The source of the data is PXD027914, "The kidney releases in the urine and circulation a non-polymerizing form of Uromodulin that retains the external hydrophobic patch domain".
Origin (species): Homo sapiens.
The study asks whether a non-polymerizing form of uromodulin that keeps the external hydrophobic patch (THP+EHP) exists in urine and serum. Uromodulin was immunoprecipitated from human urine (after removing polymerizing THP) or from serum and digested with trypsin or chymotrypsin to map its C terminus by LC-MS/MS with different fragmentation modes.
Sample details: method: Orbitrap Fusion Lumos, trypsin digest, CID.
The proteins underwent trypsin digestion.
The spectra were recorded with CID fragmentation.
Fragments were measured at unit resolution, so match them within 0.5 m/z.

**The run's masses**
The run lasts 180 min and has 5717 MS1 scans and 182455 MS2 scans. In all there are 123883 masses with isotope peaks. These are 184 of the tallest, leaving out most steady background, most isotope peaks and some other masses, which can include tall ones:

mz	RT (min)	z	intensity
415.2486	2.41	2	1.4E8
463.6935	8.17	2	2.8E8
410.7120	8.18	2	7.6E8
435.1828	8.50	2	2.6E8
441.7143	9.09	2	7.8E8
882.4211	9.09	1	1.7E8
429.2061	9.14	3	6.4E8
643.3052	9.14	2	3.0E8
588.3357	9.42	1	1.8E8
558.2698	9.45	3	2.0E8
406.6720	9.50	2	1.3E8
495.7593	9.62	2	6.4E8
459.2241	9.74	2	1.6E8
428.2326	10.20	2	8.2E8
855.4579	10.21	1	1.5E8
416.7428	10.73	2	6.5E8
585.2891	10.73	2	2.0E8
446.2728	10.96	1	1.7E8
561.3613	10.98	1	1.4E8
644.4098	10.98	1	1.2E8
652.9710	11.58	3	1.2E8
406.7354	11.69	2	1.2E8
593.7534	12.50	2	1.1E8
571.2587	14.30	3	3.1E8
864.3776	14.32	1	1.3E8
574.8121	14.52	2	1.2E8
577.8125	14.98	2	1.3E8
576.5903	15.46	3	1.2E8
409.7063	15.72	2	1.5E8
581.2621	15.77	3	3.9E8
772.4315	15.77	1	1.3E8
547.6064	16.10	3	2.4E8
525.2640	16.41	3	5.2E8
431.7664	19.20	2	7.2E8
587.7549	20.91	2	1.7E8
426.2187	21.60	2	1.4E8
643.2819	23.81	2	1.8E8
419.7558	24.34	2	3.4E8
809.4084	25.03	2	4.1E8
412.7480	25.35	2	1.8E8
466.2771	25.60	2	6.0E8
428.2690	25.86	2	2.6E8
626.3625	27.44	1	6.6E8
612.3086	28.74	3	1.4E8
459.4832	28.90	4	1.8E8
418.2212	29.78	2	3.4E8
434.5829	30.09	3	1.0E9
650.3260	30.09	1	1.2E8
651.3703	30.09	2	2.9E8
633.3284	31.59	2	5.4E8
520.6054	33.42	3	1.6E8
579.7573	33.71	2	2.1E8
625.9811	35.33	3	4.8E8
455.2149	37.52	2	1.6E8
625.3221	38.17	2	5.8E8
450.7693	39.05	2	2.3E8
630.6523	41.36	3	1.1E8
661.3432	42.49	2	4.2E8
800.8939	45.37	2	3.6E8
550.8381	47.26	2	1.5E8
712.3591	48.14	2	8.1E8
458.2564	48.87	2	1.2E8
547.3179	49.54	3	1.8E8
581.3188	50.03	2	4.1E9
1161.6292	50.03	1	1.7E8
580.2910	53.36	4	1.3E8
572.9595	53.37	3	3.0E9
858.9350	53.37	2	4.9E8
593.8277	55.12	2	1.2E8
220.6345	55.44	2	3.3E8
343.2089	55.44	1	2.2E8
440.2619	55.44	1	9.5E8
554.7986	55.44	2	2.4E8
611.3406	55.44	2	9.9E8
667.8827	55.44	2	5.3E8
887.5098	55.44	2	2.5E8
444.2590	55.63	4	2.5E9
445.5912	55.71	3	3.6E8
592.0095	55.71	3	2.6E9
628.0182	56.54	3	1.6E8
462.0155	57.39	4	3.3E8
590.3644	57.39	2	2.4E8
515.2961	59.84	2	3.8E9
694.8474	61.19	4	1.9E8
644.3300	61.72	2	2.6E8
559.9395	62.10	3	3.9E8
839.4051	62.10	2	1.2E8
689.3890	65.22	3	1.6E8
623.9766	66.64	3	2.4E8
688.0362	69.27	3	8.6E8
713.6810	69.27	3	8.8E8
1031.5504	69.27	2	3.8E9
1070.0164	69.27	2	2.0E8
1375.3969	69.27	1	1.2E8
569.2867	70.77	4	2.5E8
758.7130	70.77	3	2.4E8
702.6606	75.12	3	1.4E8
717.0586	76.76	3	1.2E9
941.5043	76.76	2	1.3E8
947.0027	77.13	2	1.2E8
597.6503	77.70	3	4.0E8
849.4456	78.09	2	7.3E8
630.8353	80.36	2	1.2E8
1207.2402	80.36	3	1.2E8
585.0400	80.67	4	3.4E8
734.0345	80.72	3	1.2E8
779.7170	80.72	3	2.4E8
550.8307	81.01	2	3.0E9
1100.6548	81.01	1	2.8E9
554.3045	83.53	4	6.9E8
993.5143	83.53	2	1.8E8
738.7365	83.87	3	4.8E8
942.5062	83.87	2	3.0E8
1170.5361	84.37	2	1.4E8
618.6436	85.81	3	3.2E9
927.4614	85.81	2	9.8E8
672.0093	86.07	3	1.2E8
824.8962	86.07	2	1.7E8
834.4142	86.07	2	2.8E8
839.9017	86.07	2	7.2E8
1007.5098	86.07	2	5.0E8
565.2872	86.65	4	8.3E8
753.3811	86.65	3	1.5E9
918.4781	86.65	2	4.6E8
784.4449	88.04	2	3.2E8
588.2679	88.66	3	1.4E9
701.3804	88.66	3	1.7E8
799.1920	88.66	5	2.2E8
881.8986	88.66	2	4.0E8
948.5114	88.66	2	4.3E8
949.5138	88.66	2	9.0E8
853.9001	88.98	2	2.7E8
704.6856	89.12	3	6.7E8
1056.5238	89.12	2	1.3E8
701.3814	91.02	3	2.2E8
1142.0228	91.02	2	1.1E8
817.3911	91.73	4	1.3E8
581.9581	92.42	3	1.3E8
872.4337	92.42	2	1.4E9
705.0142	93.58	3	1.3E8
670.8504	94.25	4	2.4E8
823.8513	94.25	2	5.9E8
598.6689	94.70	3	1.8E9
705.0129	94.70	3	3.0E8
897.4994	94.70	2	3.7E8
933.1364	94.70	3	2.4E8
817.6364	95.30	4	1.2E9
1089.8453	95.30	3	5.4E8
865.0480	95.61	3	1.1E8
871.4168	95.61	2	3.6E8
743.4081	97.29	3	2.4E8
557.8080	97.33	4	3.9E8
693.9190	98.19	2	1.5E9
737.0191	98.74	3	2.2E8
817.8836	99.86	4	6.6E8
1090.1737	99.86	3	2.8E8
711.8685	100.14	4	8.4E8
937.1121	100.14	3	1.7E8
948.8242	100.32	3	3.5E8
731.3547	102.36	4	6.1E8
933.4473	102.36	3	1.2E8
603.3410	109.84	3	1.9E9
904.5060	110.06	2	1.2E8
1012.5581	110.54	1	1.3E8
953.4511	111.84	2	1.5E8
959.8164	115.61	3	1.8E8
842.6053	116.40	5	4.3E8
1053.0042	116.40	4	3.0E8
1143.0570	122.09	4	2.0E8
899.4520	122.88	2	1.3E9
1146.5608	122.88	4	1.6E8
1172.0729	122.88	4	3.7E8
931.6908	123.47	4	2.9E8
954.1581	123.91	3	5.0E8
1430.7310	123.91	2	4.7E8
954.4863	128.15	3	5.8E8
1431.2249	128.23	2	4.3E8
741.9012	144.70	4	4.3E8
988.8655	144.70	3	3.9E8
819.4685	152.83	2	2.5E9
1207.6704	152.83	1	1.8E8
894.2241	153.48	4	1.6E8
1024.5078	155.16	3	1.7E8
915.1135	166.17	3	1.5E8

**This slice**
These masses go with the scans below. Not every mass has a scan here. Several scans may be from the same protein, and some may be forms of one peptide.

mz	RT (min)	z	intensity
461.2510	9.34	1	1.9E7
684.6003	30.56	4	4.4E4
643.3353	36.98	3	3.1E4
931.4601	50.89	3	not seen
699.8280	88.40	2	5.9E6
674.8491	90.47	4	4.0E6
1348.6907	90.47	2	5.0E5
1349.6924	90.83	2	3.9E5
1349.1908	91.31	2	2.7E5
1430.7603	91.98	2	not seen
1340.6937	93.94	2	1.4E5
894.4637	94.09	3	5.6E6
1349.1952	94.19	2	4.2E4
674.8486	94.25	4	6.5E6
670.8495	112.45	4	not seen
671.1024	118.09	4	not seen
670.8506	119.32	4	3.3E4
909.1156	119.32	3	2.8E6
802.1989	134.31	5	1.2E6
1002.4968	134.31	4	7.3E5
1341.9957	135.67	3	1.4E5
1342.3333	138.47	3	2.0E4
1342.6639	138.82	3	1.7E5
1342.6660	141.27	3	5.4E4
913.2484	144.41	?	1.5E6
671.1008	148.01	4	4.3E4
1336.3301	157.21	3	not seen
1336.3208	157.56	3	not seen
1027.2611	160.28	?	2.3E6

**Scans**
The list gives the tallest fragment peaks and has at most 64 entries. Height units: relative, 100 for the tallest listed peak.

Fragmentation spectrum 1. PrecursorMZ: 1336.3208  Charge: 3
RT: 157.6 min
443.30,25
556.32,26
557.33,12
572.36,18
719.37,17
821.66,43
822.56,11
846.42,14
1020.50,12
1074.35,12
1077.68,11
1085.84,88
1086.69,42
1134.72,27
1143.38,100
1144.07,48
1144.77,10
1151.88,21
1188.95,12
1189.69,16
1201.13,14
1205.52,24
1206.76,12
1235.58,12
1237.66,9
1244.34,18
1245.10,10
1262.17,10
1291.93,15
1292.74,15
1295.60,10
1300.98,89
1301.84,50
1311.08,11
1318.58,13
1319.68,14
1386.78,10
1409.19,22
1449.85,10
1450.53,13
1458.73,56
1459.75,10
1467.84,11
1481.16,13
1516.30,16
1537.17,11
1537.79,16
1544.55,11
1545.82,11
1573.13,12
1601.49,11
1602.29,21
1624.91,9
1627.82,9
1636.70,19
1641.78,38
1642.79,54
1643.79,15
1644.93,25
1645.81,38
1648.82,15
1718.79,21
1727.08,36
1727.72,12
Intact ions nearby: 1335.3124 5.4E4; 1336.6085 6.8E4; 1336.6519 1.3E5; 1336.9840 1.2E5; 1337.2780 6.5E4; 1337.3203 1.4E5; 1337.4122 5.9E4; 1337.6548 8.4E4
Suggested sequence: [Gln->pyro-Glu]-QLFALYSGNDVTDISDDRFPKPPEIANGYVEHLFR 99%
From: Haptoglobin-related protein (HPR, P00739)
Labelled peaks: {"y19(2+)": 1143.38, "y22(2+)": 1300.98, "y18(2+)": 1085.84, "y25(2+)": 1458.73, "y14(2+) or b22(3+)": 821.66, "y14": 1641.78, "y9": 1134.72, "b5": 556.32, "y29(2+) or b30-18(2+)": 1644.93, "b4": 443.30, "y10": 1205.52, "y24(2+)": 1409.19, "b31(2+)": 1718.79, "y21(2+)": 1244.34, "y4": 572.36, "b6": 719.37, "b8-17": 846.42, "y11": 1318.58, "b5 isotope": 557.33, "y8": 1020.50, "y27(2+)": 1573.13, "y13": 1544.55, "y28(2+)": 1601.49, "y14-17": 1624.91}

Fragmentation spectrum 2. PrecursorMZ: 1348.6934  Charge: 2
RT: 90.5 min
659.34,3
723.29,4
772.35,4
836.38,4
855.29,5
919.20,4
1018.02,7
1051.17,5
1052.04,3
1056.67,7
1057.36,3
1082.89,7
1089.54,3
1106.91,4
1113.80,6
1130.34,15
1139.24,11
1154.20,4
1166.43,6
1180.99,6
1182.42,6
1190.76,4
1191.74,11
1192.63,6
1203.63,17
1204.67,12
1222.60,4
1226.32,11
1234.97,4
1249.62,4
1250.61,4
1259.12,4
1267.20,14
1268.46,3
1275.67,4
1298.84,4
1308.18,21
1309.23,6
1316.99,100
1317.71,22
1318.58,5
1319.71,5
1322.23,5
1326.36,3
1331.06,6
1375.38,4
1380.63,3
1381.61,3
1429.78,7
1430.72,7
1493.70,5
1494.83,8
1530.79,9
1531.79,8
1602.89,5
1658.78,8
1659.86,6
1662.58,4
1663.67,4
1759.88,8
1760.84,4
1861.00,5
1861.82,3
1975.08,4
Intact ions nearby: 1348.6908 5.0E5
Suggested sequence: M[Oxidation]VSHHN[Deamidated]LTTGATLINEQWLLTTAK 90%
From: Haptoglobin-related protein (HPR, P00739) (or a close relative)
Labelled peaks: {"y10": 1203.63, "y10 isotope": 1204.67, "b20(2+)": 1139.24, "y13": 1530.79, "y15": 1658.78, "y16": 1759.88, "y13 isotope": 1531.79, "y12 isotope": 1430.72, "y12": 1429.78, "b11": 1166.43, "y15 isotope": 1659.86, "y17": 1861.00, "b14": 1493.70, "b12-18": 1249.62, "y16 isotope": 1760.84, "b6": 723.29, "b7": 836.38, "y17 isotope": 1861.82, "b13": 1380.63, "y9": 1089.54, "b13 isotope": 1381.61}

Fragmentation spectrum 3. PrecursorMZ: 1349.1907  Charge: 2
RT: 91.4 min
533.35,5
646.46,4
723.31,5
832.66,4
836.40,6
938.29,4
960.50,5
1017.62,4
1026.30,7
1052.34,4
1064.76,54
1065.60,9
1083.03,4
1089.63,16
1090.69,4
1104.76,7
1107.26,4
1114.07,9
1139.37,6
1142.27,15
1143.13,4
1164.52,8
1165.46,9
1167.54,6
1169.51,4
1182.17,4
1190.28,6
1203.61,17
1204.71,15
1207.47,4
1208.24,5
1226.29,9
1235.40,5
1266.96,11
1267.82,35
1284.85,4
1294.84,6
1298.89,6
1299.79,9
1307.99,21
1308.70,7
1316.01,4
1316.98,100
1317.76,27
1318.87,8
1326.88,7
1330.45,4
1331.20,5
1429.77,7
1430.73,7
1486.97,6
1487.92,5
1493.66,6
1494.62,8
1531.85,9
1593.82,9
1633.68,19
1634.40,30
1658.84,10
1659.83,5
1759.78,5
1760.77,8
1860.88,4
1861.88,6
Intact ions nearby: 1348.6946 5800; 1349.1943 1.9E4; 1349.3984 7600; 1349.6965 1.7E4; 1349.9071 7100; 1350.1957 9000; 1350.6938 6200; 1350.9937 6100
Compared with scan 2, this peptide measures about 0.99 Da heavier. Recurring here: that scan's b6, b7, b14 and y9.
Suggested sequence: M[Oxidation]VSHHN[Deamidated]LTTGATLIN[Deamidated]EQWLLTTAK 90%
From: Haptoglobin-related protein (HPR, P00739) (or a close relative)
Labelled peaks: {"b12": 1267.82, "y9": 1089.63, "y13": 1531.85, "y22(2+)": 1226.29, "y11-18": 1299.79, "y20(2+)": 1114.07, "y12": 1430.73, "b7": 836.40, "b14": 1493.66, "y17": 1861.88, "b6": 723.31, "y8": 960.50, "y5": 533.35, "y7": 832.66, "y9 isotope": 1090.69, "y6": 646.46}

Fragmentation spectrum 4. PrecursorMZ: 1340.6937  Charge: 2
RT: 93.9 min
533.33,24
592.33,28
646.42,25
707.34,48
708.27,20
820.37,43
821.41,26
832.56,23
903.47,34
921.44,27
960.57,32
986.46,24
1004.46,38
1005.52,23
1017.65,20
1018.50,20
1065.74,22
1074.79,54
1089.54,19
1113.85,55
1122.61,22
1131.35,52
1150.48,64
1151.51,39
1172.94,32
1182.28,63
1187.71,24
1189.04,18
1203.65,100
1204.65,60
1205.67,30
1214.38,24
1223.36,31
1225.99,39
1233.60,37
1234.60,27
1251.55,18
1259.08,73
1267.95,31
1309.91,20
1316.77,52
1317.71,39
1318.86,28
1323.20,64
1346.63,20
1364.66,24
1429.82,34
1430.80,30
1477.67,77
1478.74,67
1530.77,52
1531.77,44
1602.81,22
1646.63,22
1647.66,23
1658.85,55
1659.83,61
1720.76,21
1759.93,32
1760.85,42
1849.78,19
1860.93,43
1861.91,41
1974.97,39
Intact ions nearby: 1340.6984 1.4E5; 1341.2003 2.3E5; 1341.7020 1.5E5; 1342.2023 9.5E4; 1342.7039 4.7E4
Against scan 2, the neutral mass is about 16.00 Da lighter. Shared peaks include scan 2's y9, y10, y12, y13, y15, y16 and y17. Moved by the same mass: that scan's b6 to 707.34, b7 to 820.37, b11 to 1150.48, b13 to 1364.66, b14 to 1477.67.
Suggested sequence: MVSHHN[Deamidated]LTTGATLINEQWLLTTAK 98%
From: Haptoglobin-related protein (HPR, P00739) (or a close relative)
Labelled peaks: {"y10": 1203.65, "b14": 1477.67, "b14 isotope": 1478.74, "b11": 1150.48, "y21(2+)": 1182.28, "y15 isotope": 1659.83, "y10 isotope": 1204.65, "y15": 1658.85, "y20(2+)": 1113.85, "y13": 1530.77, "y11": 1316.77, "b6": 707.34, "y13 isotope": 1531.77, "b7": 820.37, "y17": 1860.93, "y16 isotope": 1760.85, "y17 isotope": 1861.91, "b11 isotope": 1151.51, "y11 isotope": 1317.71, "b9-18": 1004.46, "y12": 1429.82, "b8-18": 903.47, "y8": 960.57, "y16": 1759.93, "y12 isotope": 1430.80, "b5": 592.33, "b8": 921.44, "b7 isotope": 821.41, "y6": 646.42, "b13": 1364.66, "y5": 533.33, "y7": 832.56, "b9-18 isotope": 1005.52, "b16": 1720.76, "b6 isotope": 708.27, "b13-18": 1346.63, "y9": 1089.54, "b12": 1251.55}

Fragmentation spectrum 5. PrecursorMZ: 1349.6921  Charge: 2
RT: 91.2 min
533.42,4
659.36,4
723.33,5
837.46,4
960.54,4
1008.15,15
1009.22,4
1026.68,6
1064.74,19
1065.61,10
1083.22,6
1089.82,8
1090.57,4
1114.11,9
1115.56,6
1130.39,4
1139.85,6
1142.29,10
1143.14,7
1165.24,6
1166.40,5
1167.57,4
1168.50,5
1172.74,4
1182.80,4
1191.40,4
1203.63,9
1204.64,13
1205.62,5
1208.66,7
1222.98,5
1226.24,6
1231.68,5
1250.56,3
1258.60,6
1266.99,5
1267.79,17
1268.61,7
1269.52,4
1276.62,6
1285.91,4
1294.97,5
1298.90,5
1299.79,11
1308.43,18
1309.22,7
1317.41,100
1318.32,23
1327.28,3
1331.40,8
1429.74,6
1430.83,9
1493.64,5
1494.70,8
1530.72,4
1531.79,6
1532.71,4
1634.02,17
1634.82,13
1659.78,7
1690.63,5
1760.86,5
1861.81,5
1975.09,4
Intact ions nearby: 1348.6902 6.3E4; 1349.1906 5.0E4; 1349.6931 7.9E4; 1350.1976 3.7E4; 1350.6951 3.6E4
Suggested sequence: M[Oxidation]VSHHNLTTGATLIN[Deamidated]EQWLLTTAK picked at isotope +2 60% / M[Oxidation]VSHHNLTTGATLINEQ[Deamidated]WLLTTAK picked at isotope +2 5% / something unlisted 35%
From: Haptoglobin-related protein (HPR, P00739) (or a close relative), if the peptide is right
Labelled peaks (best match): {"y11": 1317.41, "y11 isotope": 1318.32, "y10": 1204.64, "y11-18": 1299.79, "y12": 1430.83, "y9": 1089.82, "y15": 1659.78, "y13": 1531.79, "y10 isotope": 1205.62, "y16": 1760.86, "y18": 1975.09, "y5": 533.42, "y13 isotope": 1532.71, "y8": 960.54}

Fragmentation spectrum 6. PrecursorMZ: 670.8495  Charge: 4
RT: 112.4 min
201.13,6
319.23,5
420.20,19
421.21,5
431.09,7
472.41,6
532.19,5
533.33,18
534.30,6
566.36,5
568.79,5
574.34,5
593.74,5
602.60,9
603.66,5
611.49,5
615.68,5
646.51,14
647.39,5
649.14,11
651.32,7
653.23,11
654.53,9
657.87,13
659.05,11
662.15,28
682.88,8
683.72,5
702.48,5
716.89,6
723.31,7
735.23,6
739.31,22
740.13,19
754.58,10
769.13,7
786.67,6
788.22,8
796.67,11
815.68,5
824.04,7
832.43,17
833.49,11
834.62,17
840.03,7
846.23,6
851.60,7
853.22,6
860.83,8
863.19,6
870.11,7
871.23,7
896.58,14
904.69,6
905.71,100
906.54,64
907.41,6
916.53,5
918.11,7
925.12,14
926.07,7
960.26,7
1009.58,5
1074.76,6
The same neutral mass as scan 4, at another charge, but 19 min later. Shared peaks include that scan's y5, y6 and y7.
Suggested sequence: MVSHHN[Deamidated]LTTGATLINEQWLLTTAK 70% / something unlisted 30%
From: Haptoglobin-related protein (HPR, P00739) (or a close relative), if the peptide is right
Labelled peaks: {"b14(2+)": 739.31, "y4": 420.20, "y5": 533.33, "y7": 832.43, "y6": 646.51, "b17(2+)": 925.12, "y7 isotope": 833.49, "b15(2+)": 796.67, "b20(3+)": 754.58, "y10(2+)": 602.60, "b13(2+)": 682.88, "y5 isotope": 534.30, "y2-17": 201.13, "y4 isotope": 421.21, "y3": 319.23, "y6 isotope": 647.39}

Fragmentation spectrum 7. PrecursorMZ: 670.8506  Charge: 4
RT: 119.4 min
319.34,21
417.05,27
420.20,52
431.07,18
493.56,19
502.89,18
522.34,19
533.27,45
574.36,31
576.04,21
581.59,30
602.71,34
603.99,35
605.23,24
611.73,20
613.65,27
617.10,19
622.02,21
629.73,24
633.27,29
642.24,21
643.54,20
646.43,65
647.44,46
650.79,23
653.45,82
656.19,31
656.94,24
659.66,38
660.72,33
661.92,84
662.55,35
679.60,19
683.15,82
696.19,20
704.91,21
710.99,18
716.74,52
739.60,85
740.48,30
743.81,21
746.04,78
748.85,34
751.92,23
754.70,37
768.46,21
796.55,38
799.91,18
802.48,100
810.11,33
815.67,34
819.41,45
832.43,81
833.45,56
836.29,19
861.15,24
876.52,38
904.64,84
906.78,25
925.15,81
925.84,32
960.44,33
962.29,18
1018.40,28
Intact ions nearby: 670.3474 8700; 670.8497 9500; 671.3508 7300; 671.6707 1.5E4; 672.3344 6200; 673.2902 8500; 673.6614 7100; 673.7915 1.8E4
Suggested sequence: MVSHHN[Deamidated]LTTGATLINEQWLLTTAK 45% / MVSHHNLTTGATLIN[Deamidated]EQWLLTTAK 25% / something unlisted 30%
From: Haptoglobin-related protein (HPR, P00739) (or a close relative), if the peptide is right
Labelled peaks (best match): {"b14(2+)": 739.60, "b13(2+)": 683.15, "b17(2+)": 925.15, "y7": 832.43, "y6": 646.43, "y7 isotope": 833.45, "y4": 420.20, "y5": 533.27, "b15(2+)": 796.55, "y8": 960.44, "b18(2+)": 1018.40, "b16(2+)": 861.15, "y3": 319.34, "b11(2+)": 576.04, "b14(3+)": 493.56, "b17(3+) or b12-18(2+)": 617.10}

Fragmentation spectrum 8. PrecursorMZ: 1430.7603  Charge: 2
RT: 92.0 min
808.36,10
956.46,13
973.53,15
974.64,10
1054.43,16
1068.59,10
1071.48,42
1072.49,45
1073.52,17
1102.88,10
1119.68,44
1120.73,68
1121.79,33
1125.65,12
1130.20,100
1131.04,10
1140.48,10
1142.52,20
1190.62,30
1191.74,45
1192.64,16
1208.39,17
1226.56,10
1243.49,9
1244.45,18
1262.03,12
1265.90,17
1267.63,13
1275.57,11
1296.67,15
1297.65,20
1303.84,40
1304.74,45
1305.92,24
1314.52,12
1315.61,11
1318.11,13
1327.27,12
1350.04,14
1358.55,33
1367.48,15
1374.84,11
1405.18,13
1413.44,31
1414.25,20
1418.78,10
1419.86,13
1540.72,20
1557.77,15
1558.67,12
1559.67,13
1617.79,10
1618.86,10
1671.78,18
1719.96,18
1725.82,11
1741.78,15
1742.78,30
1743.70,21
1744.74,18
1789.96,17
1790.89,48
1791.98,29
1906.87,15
Suggested sequence: NLFLN[Deamidated]HSEN[Deamidated]ATAKDIAPTLTLYVGKK 50% / N[Deamidated]LFLNHSEN[Deamidated]ATAKDIAPTLTLYVGKK 30% / something unlisted 20%
From: Haptoglobin-related protein (HPR, P00739) (or a close relative), if the peptide is right
Labelled peaks (best match): {"y21-18(2+)": 1120.73, "y10": 1119.68, "b9": 1071.48, "y12": 1303.84, "y11": 1190.62, "b12-17": 1297.65, "b14-17": 1540.72, "b10": 1142.52, "y17": 1789.96, "b9-17": 1054.43, "b14": 1557.77, "b12-18": 1296.67, "b16": 1741.78, "b8": 956.46, "b14 isotope": 1558.67, "b12": 1314.52, "b12 isotope": 1315.61, "y7": 808.36, "b11-17": 1226.56, "y13": 1418.78, "b11": 1243.49}

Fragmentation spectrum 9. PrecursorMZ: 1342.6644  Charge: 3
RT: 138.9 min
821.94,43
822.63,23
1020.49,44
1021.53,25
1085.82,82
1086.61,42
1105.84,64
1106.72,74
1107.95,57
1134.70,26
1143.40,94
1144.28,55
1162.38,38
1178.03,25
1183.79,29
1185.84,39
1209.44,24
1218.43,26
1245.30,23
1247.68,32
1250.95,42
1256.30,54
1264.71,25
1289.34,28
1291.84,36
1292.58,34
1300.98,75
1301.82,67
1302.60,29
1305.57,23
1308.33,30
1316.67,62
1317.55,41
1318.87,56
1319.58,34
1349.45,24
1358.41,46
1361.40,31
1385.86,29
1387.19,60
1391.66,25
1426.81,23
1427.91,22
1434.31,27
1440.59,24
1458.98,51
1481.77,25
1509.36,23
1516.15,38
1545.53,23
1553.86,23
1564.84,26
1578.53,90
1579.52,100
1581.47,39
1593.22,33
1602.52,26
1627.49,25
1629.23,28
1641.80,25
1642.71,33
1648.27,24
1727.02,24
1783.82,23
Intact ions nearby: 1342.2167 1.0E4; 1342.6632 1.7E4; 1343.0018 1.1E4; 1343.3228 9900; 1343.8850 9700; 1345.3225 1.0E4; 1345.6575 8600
Suggested sequence: QLFALYSGNDVTDISDDRFPKPPEIAN[Deamidated]GYVEHLFR picked at isotope +1 60% / QLFALYSGN[Deamidated]DVTDISDDRFPKPPEIAN[Deamidated]GYVEHLFR 25% / something unlisted 15%
From: Haptoglobin-related protein (HPR, P00739)
Labelled peaks (best match): {"y19(2+)": 1143.40, "y22(2+)": 1300.98, "y25(2+)": 1458.98, "y8": 1020.49, "y26(2+)": 1516.15, "y11": 1319.58, "y14": 1642.71, "b23(2+)": 1289.34, "y19-18(2+)": 1134.70, "y8 isotope": 1021.53, "y30(2+)": 1727.02, "y31(2+)": 1783.82, "y13": 1545.53}

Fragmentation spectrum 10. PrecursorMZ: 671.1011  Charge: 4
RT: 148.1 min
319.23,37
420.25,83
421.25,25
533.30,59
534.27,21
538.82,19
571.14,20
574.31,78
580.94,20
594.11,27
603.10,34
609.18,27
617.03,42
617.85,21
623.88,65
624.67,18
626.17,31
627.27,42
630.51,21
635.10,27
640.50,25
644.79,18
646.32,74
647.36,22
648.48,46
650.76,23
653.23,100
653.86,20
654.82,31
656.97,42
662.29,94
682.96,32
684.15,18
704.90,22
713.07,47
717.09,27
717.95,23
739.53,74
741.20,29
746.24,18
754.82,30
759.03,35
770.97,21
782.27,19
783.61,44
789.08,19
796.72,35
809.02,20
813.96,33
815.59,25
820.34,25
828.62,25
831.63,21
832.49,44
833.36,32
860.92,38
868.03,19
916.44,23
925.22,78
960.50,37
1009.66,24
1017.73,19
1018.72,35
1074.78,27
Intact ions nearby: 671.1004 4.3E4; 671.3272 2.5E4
Suggested sequence: MVSHHN[Deamidated]LTTGATLINEQWLLTTAK picked at isotope +1 85% / something unlisted 15%
From: Haptoglobin-related protein (HPR, P00739) (or a close relative)
Labelled peaks: {"y4": 420.25, "b17(2+)": 925.22, "y6": 646.32, "b14(2+)": 739.53, "y5": 533.30, "y7": 832.49, "b16(2+)": 860.92, "y8": 960.50, "y3": 319.23, "b15(2+)": 796.72, "b13(2+)": 682.96, "b12(2+)": 626.17, "b19(2+)": 1074.78, "b7": 820.34, "y4 isotope": 421.25, "y6 isotope": 647.36, "y5 isotope": 534.27}

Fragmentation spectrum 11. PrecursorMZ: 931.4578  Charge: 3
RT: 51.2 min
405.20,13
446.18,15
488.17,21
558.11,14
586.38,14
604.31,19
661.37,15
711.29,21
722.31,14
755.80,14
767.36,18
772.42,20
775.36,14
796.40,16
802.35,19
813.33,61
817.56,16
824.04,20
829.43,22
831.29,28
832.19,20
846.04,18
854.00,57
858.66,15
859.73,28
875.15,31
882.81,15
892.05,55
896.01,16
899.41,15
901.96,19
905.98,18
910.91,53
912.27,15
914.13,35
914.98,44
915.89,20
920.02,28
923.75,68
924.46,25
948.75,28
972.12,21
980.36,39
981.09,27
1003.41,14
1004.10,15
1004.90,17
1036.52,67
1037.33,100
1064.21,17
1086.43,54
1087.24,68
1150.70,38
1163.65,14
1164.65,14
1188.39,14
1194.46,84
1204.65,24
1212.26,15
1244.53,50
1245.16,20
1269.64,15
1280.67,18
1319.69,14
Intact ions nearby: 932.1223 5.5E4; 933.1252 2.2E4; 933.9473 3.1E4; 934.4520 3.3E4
Suggested sequence: no peptide assigned

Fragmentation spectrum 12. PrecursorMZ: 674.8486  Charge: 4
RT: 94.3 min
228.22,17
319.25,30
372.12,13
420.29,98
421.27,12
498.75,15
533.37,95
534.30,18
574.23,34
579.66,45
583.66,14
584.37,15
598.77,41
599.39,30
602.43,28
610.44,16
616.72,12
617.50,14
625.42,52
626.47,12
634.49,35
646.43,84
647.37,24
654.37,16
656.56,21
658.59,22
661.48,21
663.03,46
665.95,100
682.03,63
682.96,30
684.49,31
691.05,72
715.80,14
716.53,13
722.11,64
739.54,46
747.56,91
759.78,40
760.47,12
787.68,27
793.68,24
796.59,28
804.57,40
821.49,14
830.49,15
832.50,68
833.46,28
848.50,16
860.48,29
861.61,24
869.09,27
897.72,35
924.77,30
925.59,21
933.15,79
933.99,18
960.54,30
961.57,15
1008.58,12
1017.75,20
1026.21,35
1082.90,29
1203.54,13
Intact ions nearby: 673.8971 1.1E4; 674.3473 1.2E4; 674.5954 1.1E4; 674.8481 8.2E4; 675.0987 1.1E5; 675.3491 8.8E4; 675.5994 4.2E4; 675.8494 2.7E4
Against scan 3, this peptide measures about 1.00 Da lighter. The peaks in common include that scan's y5, y6, y7 and y8.
Suggested sequence: M[Oxidation]VSHHN[Deamidated]LTTGATLINEQWLLTTAK 60% / something unlisted 40%
From: Haptoglobin-related protein (HPR, P00739) (or a close relative), if the peptide is right
Labelled peaks: {"y4": 420.29, "y5": 533.37, "b14(2+)": 747.56, "y6": 646.43, "b17(2+)": 933.15, "b13(2+)": 691.05, "y7": 832.50, "b19(3+)": 722.11, "b13-18(2+)": 682.03, "b12-18(2+)": 625.42, "b16(3+)": 579.66, "b20(3+)": 759.78, "b15(2+)": 804.57, "b12(2+)": 634.49, "b18(2+)": 1026.21, "b18(3+)": 684.49, "y3": 319.25, "y8": 960.54, "b19(2+)": 1082.90, "y10(2+)": 602.43, "y7 isotope": 833.46, "b16(2+)": 869.09, "y6 isotope": 647.37, "b21(3+)": 793.68, "y5 isotope": 534.30, "y8 isotope": 961.57, "y10": 1203.54, "y4 isotope": 421.27}

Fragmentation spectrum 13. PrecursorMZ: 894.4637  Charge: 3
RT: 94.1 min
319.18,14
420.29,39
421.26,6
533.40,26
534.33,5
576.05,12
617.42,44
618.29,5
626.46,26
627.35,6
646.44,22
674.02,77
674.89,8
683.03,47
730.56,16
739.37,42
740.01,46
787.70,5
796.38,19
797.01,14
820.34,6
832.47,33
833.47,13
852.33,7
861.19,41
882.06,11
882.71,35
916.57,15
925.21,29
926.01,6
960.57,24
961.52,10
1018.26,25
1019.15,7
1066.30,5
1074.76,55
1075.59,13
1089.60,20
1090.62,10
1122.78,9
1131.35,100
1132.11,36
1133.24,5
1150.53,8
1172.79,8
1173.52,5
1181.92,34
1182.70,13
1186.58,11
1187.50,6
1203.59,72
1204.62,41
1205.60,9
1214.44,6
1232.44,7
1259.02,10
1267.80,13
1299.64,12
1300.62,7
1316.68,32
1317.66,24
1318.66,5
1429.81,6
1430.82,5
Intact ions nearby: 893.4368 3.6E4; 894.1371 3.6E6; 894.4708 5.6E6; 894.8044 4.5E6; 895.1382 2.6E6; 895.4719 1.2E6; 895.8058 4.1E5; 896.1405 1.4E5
Suggested sequence: MVSHHN[Deamidated]LTTGATLINEQWLLTTAK picked at isotope +1 55% / MVSHHN[Deamidated]LTTGATLIN[Deamidated]EQWLLTTAK 30% / something unlisted 15%
From: Haptoglobin-related protein (HPR, P00739) (or a close relative)
Labelled peaks (best match): {"b20(2+)": 1131.35, "b13-18(2+)": 674.02, "y10": 1203.59, "b19(2+)": 1074.76, "b13(2+)": 683.03, "b12-18(2+) or b17(3+)": 617.42, "b14(2+)": 739.37, "y10 isotope": 1204.62, "b16(2+)": 861.19, "y4": 420.29, "b21(2+) or y21(2+)": 1181.92, "y7": 832.47, "y11": 1316.68, "b17(2+)": 925.21, "y5": 533.40, "b12(2+)": 626.46, "b18(2+)": 1018.26, "y11 isotope": 1317.66, "y8": 960.57, "y6": 646.44, "y9": 1089.60, "b15(2+)": 796.38, "b14-18(2+)": 730.56, "y3": 319.18, "y7 isotope": 833.47, "b23(2+)": 1267.80, "y11-17": 1299.64, "b11(2+)": 576.05, "y10-17": 1186.58, "y9 isotope": 1090.62, "y8 isotope": 961.52, "b21-18(2+)": 1172.79, "b11": 1150.53, "y11-17 isotope": 1300.62, "b22(2+)": 1232.44, "y12": 1429.81, "y4 isotope": 421.26, "y10-17 isotope": 1187.50, "b7": 820.34, "y5 isotope": 534.33, "y12 isotope": 1430.82}

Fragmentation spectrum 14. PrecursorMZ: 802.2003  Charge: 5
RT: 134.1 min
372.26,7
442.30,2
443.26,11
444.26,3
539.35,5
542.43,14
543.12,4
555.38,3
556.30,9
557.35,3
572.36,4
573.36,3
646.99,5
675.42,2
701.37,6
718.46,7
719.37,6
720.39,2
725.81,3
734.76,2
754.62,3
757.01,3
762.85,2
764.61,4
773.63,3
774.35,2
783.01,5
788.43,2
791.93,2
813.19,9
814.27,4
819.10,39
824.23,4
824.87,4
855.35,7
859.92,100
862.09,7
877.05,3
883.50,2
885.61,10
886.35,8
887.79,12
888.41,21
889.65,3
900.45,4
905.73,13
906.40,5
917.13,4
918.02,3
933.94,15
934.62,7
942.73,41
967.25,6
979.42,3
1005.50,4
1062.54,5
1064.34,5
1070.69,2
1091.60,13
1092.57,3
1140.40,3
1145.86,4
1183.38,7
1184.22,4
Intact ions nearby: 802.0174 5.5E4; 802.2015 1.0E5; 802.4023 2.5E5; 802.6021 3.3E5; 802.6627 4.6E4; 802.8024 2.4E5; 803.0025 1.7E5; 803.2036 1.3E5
Same neutral mass as scan 1, in a different charge state, but 23 min earlier. Shared peaks include that scan's b4, b5 and y4.
Suggested sequence: [Gln->pyro-Glu]-QLFALYSGNDVTDISDDRFPKPPEIANGYVEHLFR 90%
From: Haptoglobin-related protein (HPR, P00739)
Labelled peaks: {"y16(2+) or y24-17(3+)": 933.94, "y23(3+)": 905.73, "b4": 443.26, "y15(2+)": 885.61, "b5": 556.30, "b3": 372.26, "y4": 572.36, "b4 isotope": 444.26, "b5 isotope": 557.35, "b7-18": 788.43}

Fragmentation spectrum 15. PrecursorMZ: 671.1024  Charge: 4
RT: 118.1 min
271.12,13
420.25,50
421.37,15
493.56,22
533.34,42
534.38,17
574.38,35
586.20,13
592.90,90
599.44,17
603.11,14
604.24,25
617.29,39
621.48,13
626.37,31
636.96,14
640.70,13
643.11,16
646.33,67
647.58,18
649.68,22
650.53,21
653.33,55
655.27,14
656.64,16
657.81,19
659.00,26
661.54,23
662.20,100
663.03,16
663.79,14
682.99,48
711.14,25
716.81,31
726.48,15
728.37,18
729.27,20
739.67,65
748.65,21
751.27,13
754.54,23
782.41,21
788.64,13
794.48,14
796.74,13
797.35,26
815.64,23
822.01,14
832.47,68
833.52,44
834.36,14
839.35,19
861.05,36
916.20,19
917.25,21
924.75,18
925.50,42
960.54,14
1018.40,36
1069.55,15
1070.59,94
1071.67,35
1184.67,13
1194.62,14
Suggested sequence: MVSHHN[Deamidated]LTTGATLINEQWLLTTAK picked at isotope +1 75% / MVSHHN[Deamidated]LTTGATLIN[Deamidated]EQWLLTTAK 10% / something unlisted 15%
From: Haptoglobin-related protein (HPR, P00739) (or a close relative)
Labelled peaks (best match): {"y7": 832.47, "y6": 646.33, "b14(2+)": 739.67, "y4": 420.25, "b13(2+)": 682.99, "y7 isotope": 833.52, "y5": 533.34, "b17(3+) or b12-18(2+)": 617.29, "b16(2+)": 861.05, "b18(2+)": 1018.40, "b16(3+) or b5-18": 574.38, "b19(3+)": 716.81, "b12(2+)": 626.37, "y11(2+)": 659.00, "b20(3+)": 754.54, "b14(3+)": 493.56, "y5 isotope": 534.38, "y4 isotope": 421.37, "y8": 960.54, "b15(2+)": 796.74}

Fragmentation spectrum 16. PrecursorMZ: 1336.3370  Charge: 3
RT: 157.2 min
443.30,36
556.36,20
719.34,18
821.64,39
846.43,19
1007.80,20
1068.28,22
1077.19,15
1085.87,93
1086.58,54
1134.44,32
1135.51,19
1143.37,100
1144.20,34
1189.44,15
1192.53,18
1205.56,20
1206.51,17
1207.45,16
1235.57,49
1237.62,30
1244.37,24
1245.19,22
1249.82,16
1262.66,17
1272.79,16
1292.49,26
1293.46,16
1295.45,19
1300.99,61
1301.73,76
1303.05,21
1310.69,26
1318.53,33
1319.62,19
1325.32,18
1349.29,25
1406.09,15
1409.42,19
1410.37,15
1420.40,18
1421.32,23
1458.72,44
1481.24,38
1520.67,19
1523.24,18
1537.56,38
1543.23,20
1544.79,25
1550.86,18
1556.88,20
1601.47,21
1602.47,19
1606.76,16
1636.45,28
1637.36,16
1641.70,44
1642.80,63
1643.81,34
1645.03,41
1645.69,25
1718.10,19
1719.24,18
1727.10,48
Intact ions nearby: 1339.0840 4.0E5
Same precursor as scan 1 and at about the same time. Shared peaks include that scan's y13, y14, y18(2+), y19(2+), y21(2+), y22(2+), y25(2+) and y28(2+).
Suggested sequence: [Gln->pyro-Glu]-QLFALYSGNDVTDISDDRFPKPPEIANGYVEHLFR 90%
From: Haptoglobin-related protein (HPR, P00739)
Labelled peaks: {"y19(2+)": 1143.37, "y18(2+)": 1085.87, "y22(2+)": 1300.99, "y14": 1641.70, "y25(2+)": 1458.72, "y29(2+)": 1645.03, "b22(3+) or y14(2+)": 821.64, "y11": 1318.53, "y9": 1134.44, "b12": 1292.49, "y23-18(2+)": 1349.29, "y13": 1544.79, "y21(2+)": 1244.37, "y28(2+)": 1601.47, "y17(2+)": 1007.80, "y10": 1205.56, "y9 isotope": 1135.51, "b14": 1520.67, "y11 isotope": 1319.62, "b6": 719.34, "y10 isotope": 1206.51, "b12 isotope": 1293.46}

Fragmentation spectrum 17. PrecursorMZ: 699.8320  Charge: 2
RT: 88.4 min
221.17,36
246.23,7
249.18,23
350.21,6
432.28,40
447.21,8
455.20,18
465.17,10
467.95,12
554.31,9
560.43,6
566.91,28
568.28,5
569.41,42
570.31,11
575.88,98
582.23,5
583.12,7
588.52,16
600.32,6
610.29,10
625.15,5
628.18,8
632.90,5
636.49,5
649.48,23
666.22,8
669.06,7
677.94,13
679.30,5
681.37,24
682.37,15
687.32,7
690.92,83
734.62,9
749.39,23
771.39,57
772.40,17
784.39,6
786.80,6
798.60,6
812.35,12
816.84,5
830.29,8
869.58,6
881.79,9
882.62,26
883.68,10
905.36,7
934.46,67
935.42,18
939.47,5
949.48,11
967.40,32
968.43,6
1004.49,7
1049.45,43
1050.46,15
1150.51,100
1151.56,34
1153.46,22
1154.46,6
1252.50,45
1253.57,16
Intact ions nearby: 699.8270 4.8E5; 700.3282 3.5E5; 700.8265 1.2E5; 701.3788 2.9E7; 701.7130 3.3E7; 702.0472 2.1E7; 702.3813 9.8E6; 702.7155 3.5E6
Suggested sequence: TFTDYAMHWVK 99%
Labelled peaks: {"y9": 1150.51, "y9(2+)": 575.88, "precursor-18(2+)": 690.92, "y7": 934.46, "y6": 771.39, "b10": 1252.50, "y8": 1049.45, "y4": 569.41, "y3": 432.28, "a2": 221.17, "y9 isotope": 1151.56, "b8": 967.40, "y9-18(2+)": 566.91, "b6-18": 681.37, "y10(2+)": 649.48, "b2": 249.18, "b9": 1153.46, "y7 isotope": 935.42, "y6 isotope": 772.40, "b10 isotope": 1253.57, "y8 isotope": 1050.46, "b7-18": 812.35, "y7(2+)": 467.95, "y4 isotope": 570.31, "b8-18": 949.48, "b5-18": 610.29, "b4": 465.17, "b4-18": 447.21, "b7": 830.29, "b5": 628.18, "y2": 246.23, "b8 isotope": 968.43, "b3": 350.21, "a5": 600.32, "b9 isotope": 1154.46, "a8": 939.47}

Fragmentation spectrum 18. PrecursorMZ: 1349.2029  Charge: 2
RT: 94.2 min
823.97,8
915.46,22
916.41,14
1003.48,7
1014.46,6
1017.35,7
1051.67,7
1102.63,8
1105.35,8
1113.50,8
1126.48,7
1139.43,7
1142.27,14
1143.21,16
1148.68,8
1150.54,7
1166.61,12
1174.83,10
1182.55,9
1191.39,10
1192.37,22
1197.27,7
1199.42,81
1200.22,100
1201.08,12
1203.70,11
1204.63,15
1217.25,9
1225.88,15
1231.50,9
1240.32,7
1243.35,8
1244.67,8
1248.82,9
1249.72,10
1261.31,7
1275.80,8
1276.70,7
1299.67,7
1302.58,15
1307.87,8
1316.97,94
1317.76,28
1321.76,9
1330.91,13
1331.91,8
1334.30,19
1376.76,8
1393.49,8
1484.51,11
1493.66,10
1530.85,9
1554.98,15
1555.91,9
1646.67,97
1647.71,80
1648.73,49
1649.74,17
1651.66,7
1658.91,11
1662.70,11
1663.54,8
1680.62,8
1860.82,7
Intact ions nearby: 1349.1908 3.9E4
Suggested sequence: M[Oxidation]VSHHN[Deamidated]LTTGATLINEQWLLTTAK picked at isotope +1 55% / something unlisted 45%
From: Haptoglobin-related protein (HPR, P00739) (or a close relative), if the peptide is right
Labelled peaks: {"y11": 1316.97, "y22(2+)": 1225.88, "b11": 1166.61, "y10": 1203.70, "y15": 1658.91, "b14": 1493.66, "b12-18": 1249.72, "y13": 1530.85, "b11-18": 1148.68, "y11-17": 1299.67, "b22(2+)": 1240.32}

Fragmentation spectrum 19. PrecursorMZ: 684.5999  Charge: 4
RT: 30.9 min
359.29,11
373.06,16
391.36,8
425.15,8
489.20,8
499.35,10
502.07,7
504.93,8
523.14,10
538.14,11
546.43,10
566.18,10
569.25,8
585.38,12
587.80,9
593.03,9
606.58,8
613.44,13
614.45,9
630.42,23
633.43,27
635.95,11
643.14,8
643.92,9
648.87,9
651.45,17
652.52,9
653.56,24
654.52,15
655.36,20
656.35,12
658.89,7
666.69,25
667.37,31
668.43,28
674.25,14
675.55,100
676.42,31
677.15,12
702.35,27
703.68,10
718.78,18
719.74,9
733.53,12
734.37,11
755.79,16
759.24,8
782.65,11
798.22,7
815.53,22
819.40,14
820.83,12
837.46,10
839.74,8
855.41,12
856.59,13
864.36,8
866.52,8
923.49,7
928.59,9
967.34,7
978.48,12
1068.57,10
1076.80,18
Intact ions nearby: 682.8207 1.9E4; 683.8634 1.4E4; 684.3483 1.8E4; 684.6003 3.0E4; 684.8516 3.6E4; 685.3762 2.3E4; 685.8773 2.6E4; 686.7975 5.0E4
Suggested sequence: AVGDKLPEC[Carbamidomethyl]EAVC[Carbamidomethyl]GKPKNPANPVQR picked at isotope +1 60% / AVGDKLPEC[Carbamidomethyl]EAVC[Carbamidomethyl]GKPKN[Deamidated]PANPVQR 10% / AVGDKLPEC[Carbamidomethyl]EAVC[Carbamidomethyl]GKPKNPAN[Deamidated]PVQR 10% / something unlisted 20%
From: Haptoglobin-related protein (HPR, P00739) (or a close relative), if the peptide is right
Labelled peaks (best match): {"y6-17": 667.37, "y12(2+)": 653.56, "b16(2+)": 856.59, "y5": 613.44, "y13(2+)": 733.53, "y4": 499.35, "y7(2+)": 391.36, "y21(3+)": 798.22}

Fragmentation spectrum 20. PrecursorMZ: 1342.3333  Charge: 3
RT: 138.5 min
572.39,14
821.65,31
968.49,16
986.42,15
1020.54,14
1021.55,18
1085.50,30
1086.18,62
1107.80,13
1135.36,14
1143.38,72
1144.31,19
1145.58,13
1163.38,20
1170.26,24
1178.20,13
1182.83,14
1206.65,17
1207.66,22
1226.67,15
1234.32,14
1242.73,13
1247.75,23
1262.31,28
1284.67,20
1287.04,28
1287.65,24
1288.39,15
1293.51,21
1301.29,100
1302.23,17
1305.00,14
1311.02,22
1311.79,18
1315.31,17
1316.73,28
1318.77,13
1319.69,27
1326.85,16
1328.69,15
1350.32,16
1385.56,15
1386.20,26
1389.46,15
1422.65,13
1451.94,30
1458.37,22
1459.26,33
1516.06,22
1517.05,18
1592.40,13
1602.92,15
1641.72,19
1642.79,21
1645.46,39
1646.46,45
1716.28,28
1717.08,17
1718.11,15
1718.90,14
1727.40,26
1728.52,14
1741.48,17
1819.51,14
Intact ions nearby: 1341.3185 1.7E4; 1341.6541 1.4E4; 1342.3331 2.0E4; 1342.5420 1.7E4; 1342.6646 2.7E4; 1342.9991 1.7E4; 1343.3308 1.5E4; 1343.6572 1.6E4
Against scan 16, this peptide measures about 17.99 Da heavier. Recurring here: that scan's y18(2+), y19(2+), y22(2+) and y29(2+).
Suggested sequence: QLFALYSGNDVTDISDDRFPKPPEIAN[Deamidated]GYVEHLFR 80% / something unlisted 20%
From: Haptoglobin-related protein (HPR, P00739), if the peptide is right
Labelled peaks: {"y22(2+)": 1301.29, "y19(2+)": 1143.38, "y18(2+)": 1086.18, "y29(2+)": 1645.46, "y11": 1319.69, "y14": 1642.79, "y10": 1206.65, "y4": 572.39, "y8": 1020.54}

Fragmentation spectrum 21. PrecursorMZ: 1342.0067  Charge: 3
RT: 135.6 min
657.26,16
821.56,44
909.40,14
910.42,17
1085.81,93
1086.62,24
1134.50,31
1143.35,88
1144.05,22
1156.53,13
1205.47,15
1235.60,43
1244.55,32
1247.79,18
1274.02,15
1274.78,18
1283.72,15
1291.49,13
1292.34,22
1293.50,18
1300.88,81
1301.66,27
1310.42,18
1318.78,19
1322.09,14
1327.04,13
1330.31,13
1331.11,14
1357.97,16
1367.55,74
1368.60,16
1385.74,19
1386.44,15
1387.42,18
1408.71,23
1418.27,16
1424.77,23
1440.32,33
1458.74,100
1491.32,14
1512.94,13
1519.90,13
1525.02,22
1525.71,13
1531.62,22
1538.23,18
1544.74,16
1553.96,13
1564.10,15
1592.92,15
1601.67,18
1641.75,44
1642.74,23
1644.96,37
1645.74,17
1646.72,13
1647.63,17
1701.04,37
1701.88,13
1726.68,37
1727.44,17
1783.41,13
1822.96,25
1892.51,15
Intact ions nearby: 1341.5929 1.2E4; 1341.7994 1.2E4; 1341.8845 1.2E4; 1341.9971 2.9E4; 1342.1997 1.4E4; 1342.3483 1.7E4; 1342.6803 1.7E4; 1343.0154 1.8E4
Compared with scan 16, this peptide measures about 17.01 Da heavier. The peaks in common include scan 16's y13, y14, y18(2+), y19(2+), y21(2+), y22(2+), y28(2+) and y29(2+).
Suggested sequence: QLFALYSGNDVTDISDDRFPKPPEIANGYVEHLFR 90%
From: Haptoglobin-related protein (HPR, P00739)
Labelled peaks: {"y18(2+)": 1085.81, "y19(2+)": 1143.35, "y22(2+)": 1300.88, "y14": 1641.75, "y14(2+)": 821.56, "y29(2+)": 1644.96, "y30(2+) or b31(2+)": 1726.68, "y21(2+)": 1244.55, "y9": 1134.50, "y24(2+)": 1408.71, "b13": 1424.77, "y14 isotope": 1642.74, "b28(2+)": 1531.62, "y11": 1318.78, "y28(2+)": 1601.67, "y13": 1544.74, "y10": 1205.47}

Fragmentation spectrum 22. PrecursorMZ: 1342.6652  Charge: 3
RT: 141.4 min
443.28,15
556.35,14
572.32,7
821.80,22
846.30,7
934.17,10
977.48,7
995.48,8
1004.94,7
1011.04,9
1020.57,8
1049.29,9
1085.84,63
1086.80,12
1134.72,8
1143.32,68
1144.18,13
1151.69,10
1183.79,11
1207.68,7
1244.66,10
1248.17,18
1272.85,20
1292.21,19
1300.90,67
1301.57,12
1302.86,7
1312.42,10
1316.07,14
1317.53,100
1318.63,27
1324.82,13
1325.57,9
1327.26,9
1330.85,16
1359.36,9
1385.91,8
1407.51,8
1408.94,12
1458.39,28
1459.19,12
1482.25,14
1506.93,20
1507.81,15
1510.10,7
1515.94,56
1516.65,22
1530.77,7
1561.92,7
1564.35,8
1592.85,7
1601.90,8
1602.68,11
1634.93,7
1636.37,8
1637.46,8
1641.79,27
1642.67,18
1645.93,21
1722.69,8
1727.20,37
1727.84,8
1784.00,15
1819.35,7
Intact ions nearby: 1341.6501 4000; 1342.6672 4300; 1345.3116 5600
Against scan 21, the neutral mass is about 1.98 Da heavier. Shared peaks include that scan's y18(2+), y19(2+), y21(2+) and y22(2+).
Suggested sequence: QLFALYSGN[Deamidated]DVTDISDDRFPKPPEIAN[Deamidated]GYVEHLFR 70% / QLFALYSGN[Deamidated]DVTDISDDRFPKPPEIANGYVEHLFR picked at isotope +1 10% / something unlisted 20%
From: Haptoglobin-related protein (HPR, P00739), if the peptide is right
Labelled peaks (best match): {"y19(2+)": 1143.32, "y22(2+)": 1300.90, "y18(2+)": 1085.84, "y26(2+)": 1515.94, "y30(2+)": 1727.20, "y29(2+)": 1645.93, "y22-18(2+)": 1292.21, "y31(2+)": 1784.00, "b4-17": 443.28, "b5-17": 556.35, "b21-18(2+) or y31-18(3+)": 1183.79, "y28(2+)": 1602.68, "y21(2+)": 1244.66, "y8": 1020.57, "b16-18": 1722.69, "b13-18": 1407.51, "y19-18(2+)": 1134.72, "b9": 995.48, "y32(2+)": 1819.35, "b9-18": 977.48, "y4": 572.32}

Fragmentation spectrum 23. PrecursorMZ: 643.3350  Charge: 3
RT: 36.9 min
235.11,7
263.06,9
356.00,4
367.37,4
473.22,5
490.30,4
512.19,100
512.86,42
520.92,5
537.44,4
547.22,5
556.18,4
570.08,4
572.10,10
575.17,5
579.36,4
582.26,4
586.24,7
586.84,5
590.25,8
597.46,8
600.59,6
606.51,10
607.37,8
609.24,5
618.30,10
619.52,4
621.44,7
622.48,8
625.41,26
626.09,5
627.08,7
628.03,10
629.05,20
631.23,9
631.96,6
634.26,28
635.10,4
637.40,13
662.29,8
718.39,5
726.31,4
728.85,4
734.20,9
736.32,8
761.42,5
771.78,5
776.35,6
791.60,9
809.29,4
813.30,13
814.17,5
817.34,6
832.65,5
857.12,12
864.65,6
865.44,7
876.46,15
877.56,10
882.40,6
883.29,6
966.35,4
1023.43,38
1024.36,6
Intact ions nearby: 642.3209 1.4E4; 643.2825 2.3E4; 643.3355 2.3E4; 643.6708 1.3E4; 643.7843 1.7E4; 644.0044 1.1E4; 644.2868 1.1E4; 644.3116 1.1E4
Suggested sequence: SRVTMSVDTSKNQFSLK 99%
From: Immunoglobulin heavy variable 4-28 (IGHV4-28, A0A0C4DH34)
Labelled peaks: {"y11(2+) or a6": 634.26, "b8": 876.46, "precursor-18(3+)": 637.40, "b8 isotope": 877.56, "b14(2+)": 791.60, "y6": 736.32, "y5": 622.48, "b6": 662.29, "b7": 761.42}

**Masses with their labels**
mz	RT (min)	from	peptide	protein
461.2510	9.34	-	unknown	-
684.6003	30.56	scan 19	AVGDKLPEC[Carbamidomethyl]EAVC[Carbamidomethyl]GKPKNPANPVQR picked at isotope +1 (uncertain)	HPR (or a close relative), if the peptide is right
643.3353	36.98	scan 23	SRVTMSVDTSKNQFSLK	IGHV4-28
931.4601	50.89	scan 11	unknown	-
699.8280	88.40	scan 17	TFTDYAMHWVK	-
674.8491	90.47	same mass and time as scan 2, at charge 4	M[Oxidation]VSHHN[Deamidated]LTTGATLINEQWLLTTAK	HPR (or a close relative)
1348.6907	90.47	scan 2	M[Oxidation]VSHHN[Deamidated]LTTGATLINEQWLLTTAK	HPR (or a close relative)
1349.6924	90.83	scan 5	M[Oxidation]VSHHNLTTGATLIN[Deamidated]EQWLLTTAK picked at isotope +2 (uncertain)	HPR (or a close relative), if the peptide is right
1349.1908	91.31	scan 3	M[Oxidation]VSHHN[Deamidated]LTTGATLIN[Deamidated]EQWLLTTAK	HPR (or a close relative)
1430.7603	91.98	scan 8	NLFLN[Deamidated]HSEN[Deamidated]ATAKDIAPTLTLYVGKK (only a guess)	HPR (or a close relative), if the peptide is right
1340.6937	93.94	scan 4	MVSHHN[Deamidated]LTTGATLINEQWLLTTAK	HPR (or a close relative)
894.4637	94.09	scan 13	MVSHHN[Deamidated]LTTGATLINEQWLLTTAK picked at isotope +1 (modification uncertain)	HPR (or a close relative)
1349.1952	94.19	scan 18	M[Oxidation]VSHHN[Deamidated]LTTGATLINEQWLLTTAK picked at isotope +1 (uncertain)	HPR (or a close relative), if the peptide is right
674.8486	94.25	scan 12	M[Oxidation]VSHHN[Deamidated]LTTGATLINEQWLLTTAK (uncertain)	HPR (or a close relative), if the peptide is right
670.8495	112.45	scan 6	MVSHHN[Deamidated]LTTGATLINEQWLLTTAK (uncertain)	HPR (or a close relative), if the peptide is right
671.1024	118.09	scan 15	MVSHHN[Deamidated]LTTGATLINEQWLLTTAK picked at isotope +1 (uncertain)	HPR (or a close relative)
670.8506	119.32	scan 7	MVSHHN[Deamidated]LTTGATLINEQWLLTTAK (only a guess)	HPR (or a close relative), if the peptide is right
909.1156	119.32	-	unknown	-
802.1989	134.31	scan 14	[Gln->pyro-Glu]-QLFALYSGNDVTDISDDRFPKPPEIANGYVEHLFR	HPR
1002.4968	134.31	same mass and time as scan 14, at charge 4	[Gln->pyro-Glu]-QLFALYSGNDVTDISDDRFPKPPEIANGYVEHLFR	HPR
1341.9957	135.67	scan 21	QLFALYSGNDVTDISDDRFPKPPEIANGYVEHLFR	HPR
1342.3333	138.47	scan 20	QLFALYSGNDVTDISDDRFPKPPEIAN[Deamidated]GYVEHLFR (uncertain)	HPR, if the peptide is right
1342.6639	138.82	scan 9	QLFALYSGNDVTDISDDRFPKPPEIAN[Deamidated]GYVEHLFR picked at isotope +1 (modification uncertain)	HPR
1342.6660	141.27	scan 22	QLFALYSGN[Deamidated]DVTDISDDRFPKPPEIAN[Deamidated]GYVEHLFR (uncertain)	HPR, if the peptide is right
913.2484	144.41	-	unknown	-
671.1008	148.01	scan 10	MVSHHN[Deamidated]LTTGATLINEQWLLTTAK picked at isotope +1	HPR (or a close relative)
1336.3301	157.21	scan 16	[Gln->pyro-Glu]-QLFALYSGNDVTDISDDRFPKPPEIANGYVEHLFR	HPR
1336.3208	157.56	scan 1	[Gln->pyro-Glu]-QLFALYSGNDVTDISDDRFPKPPEIANGYVEHLFR	HPR
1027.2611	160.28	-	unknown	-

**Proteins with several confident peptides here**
- Scans 1, 2, 3, 4, 9, 10, 13, 14, 15, 16 and 21: 2 peptides of Haptoglobin-related protein (HPR, P00739). These scans cover residues 16-50 and 121-144 of its 348 residues. 1 of the peptides could also come from a close relative. Scans 5, 6, 7, 8, 12, 18, 19, 20 and 22 may belong here too.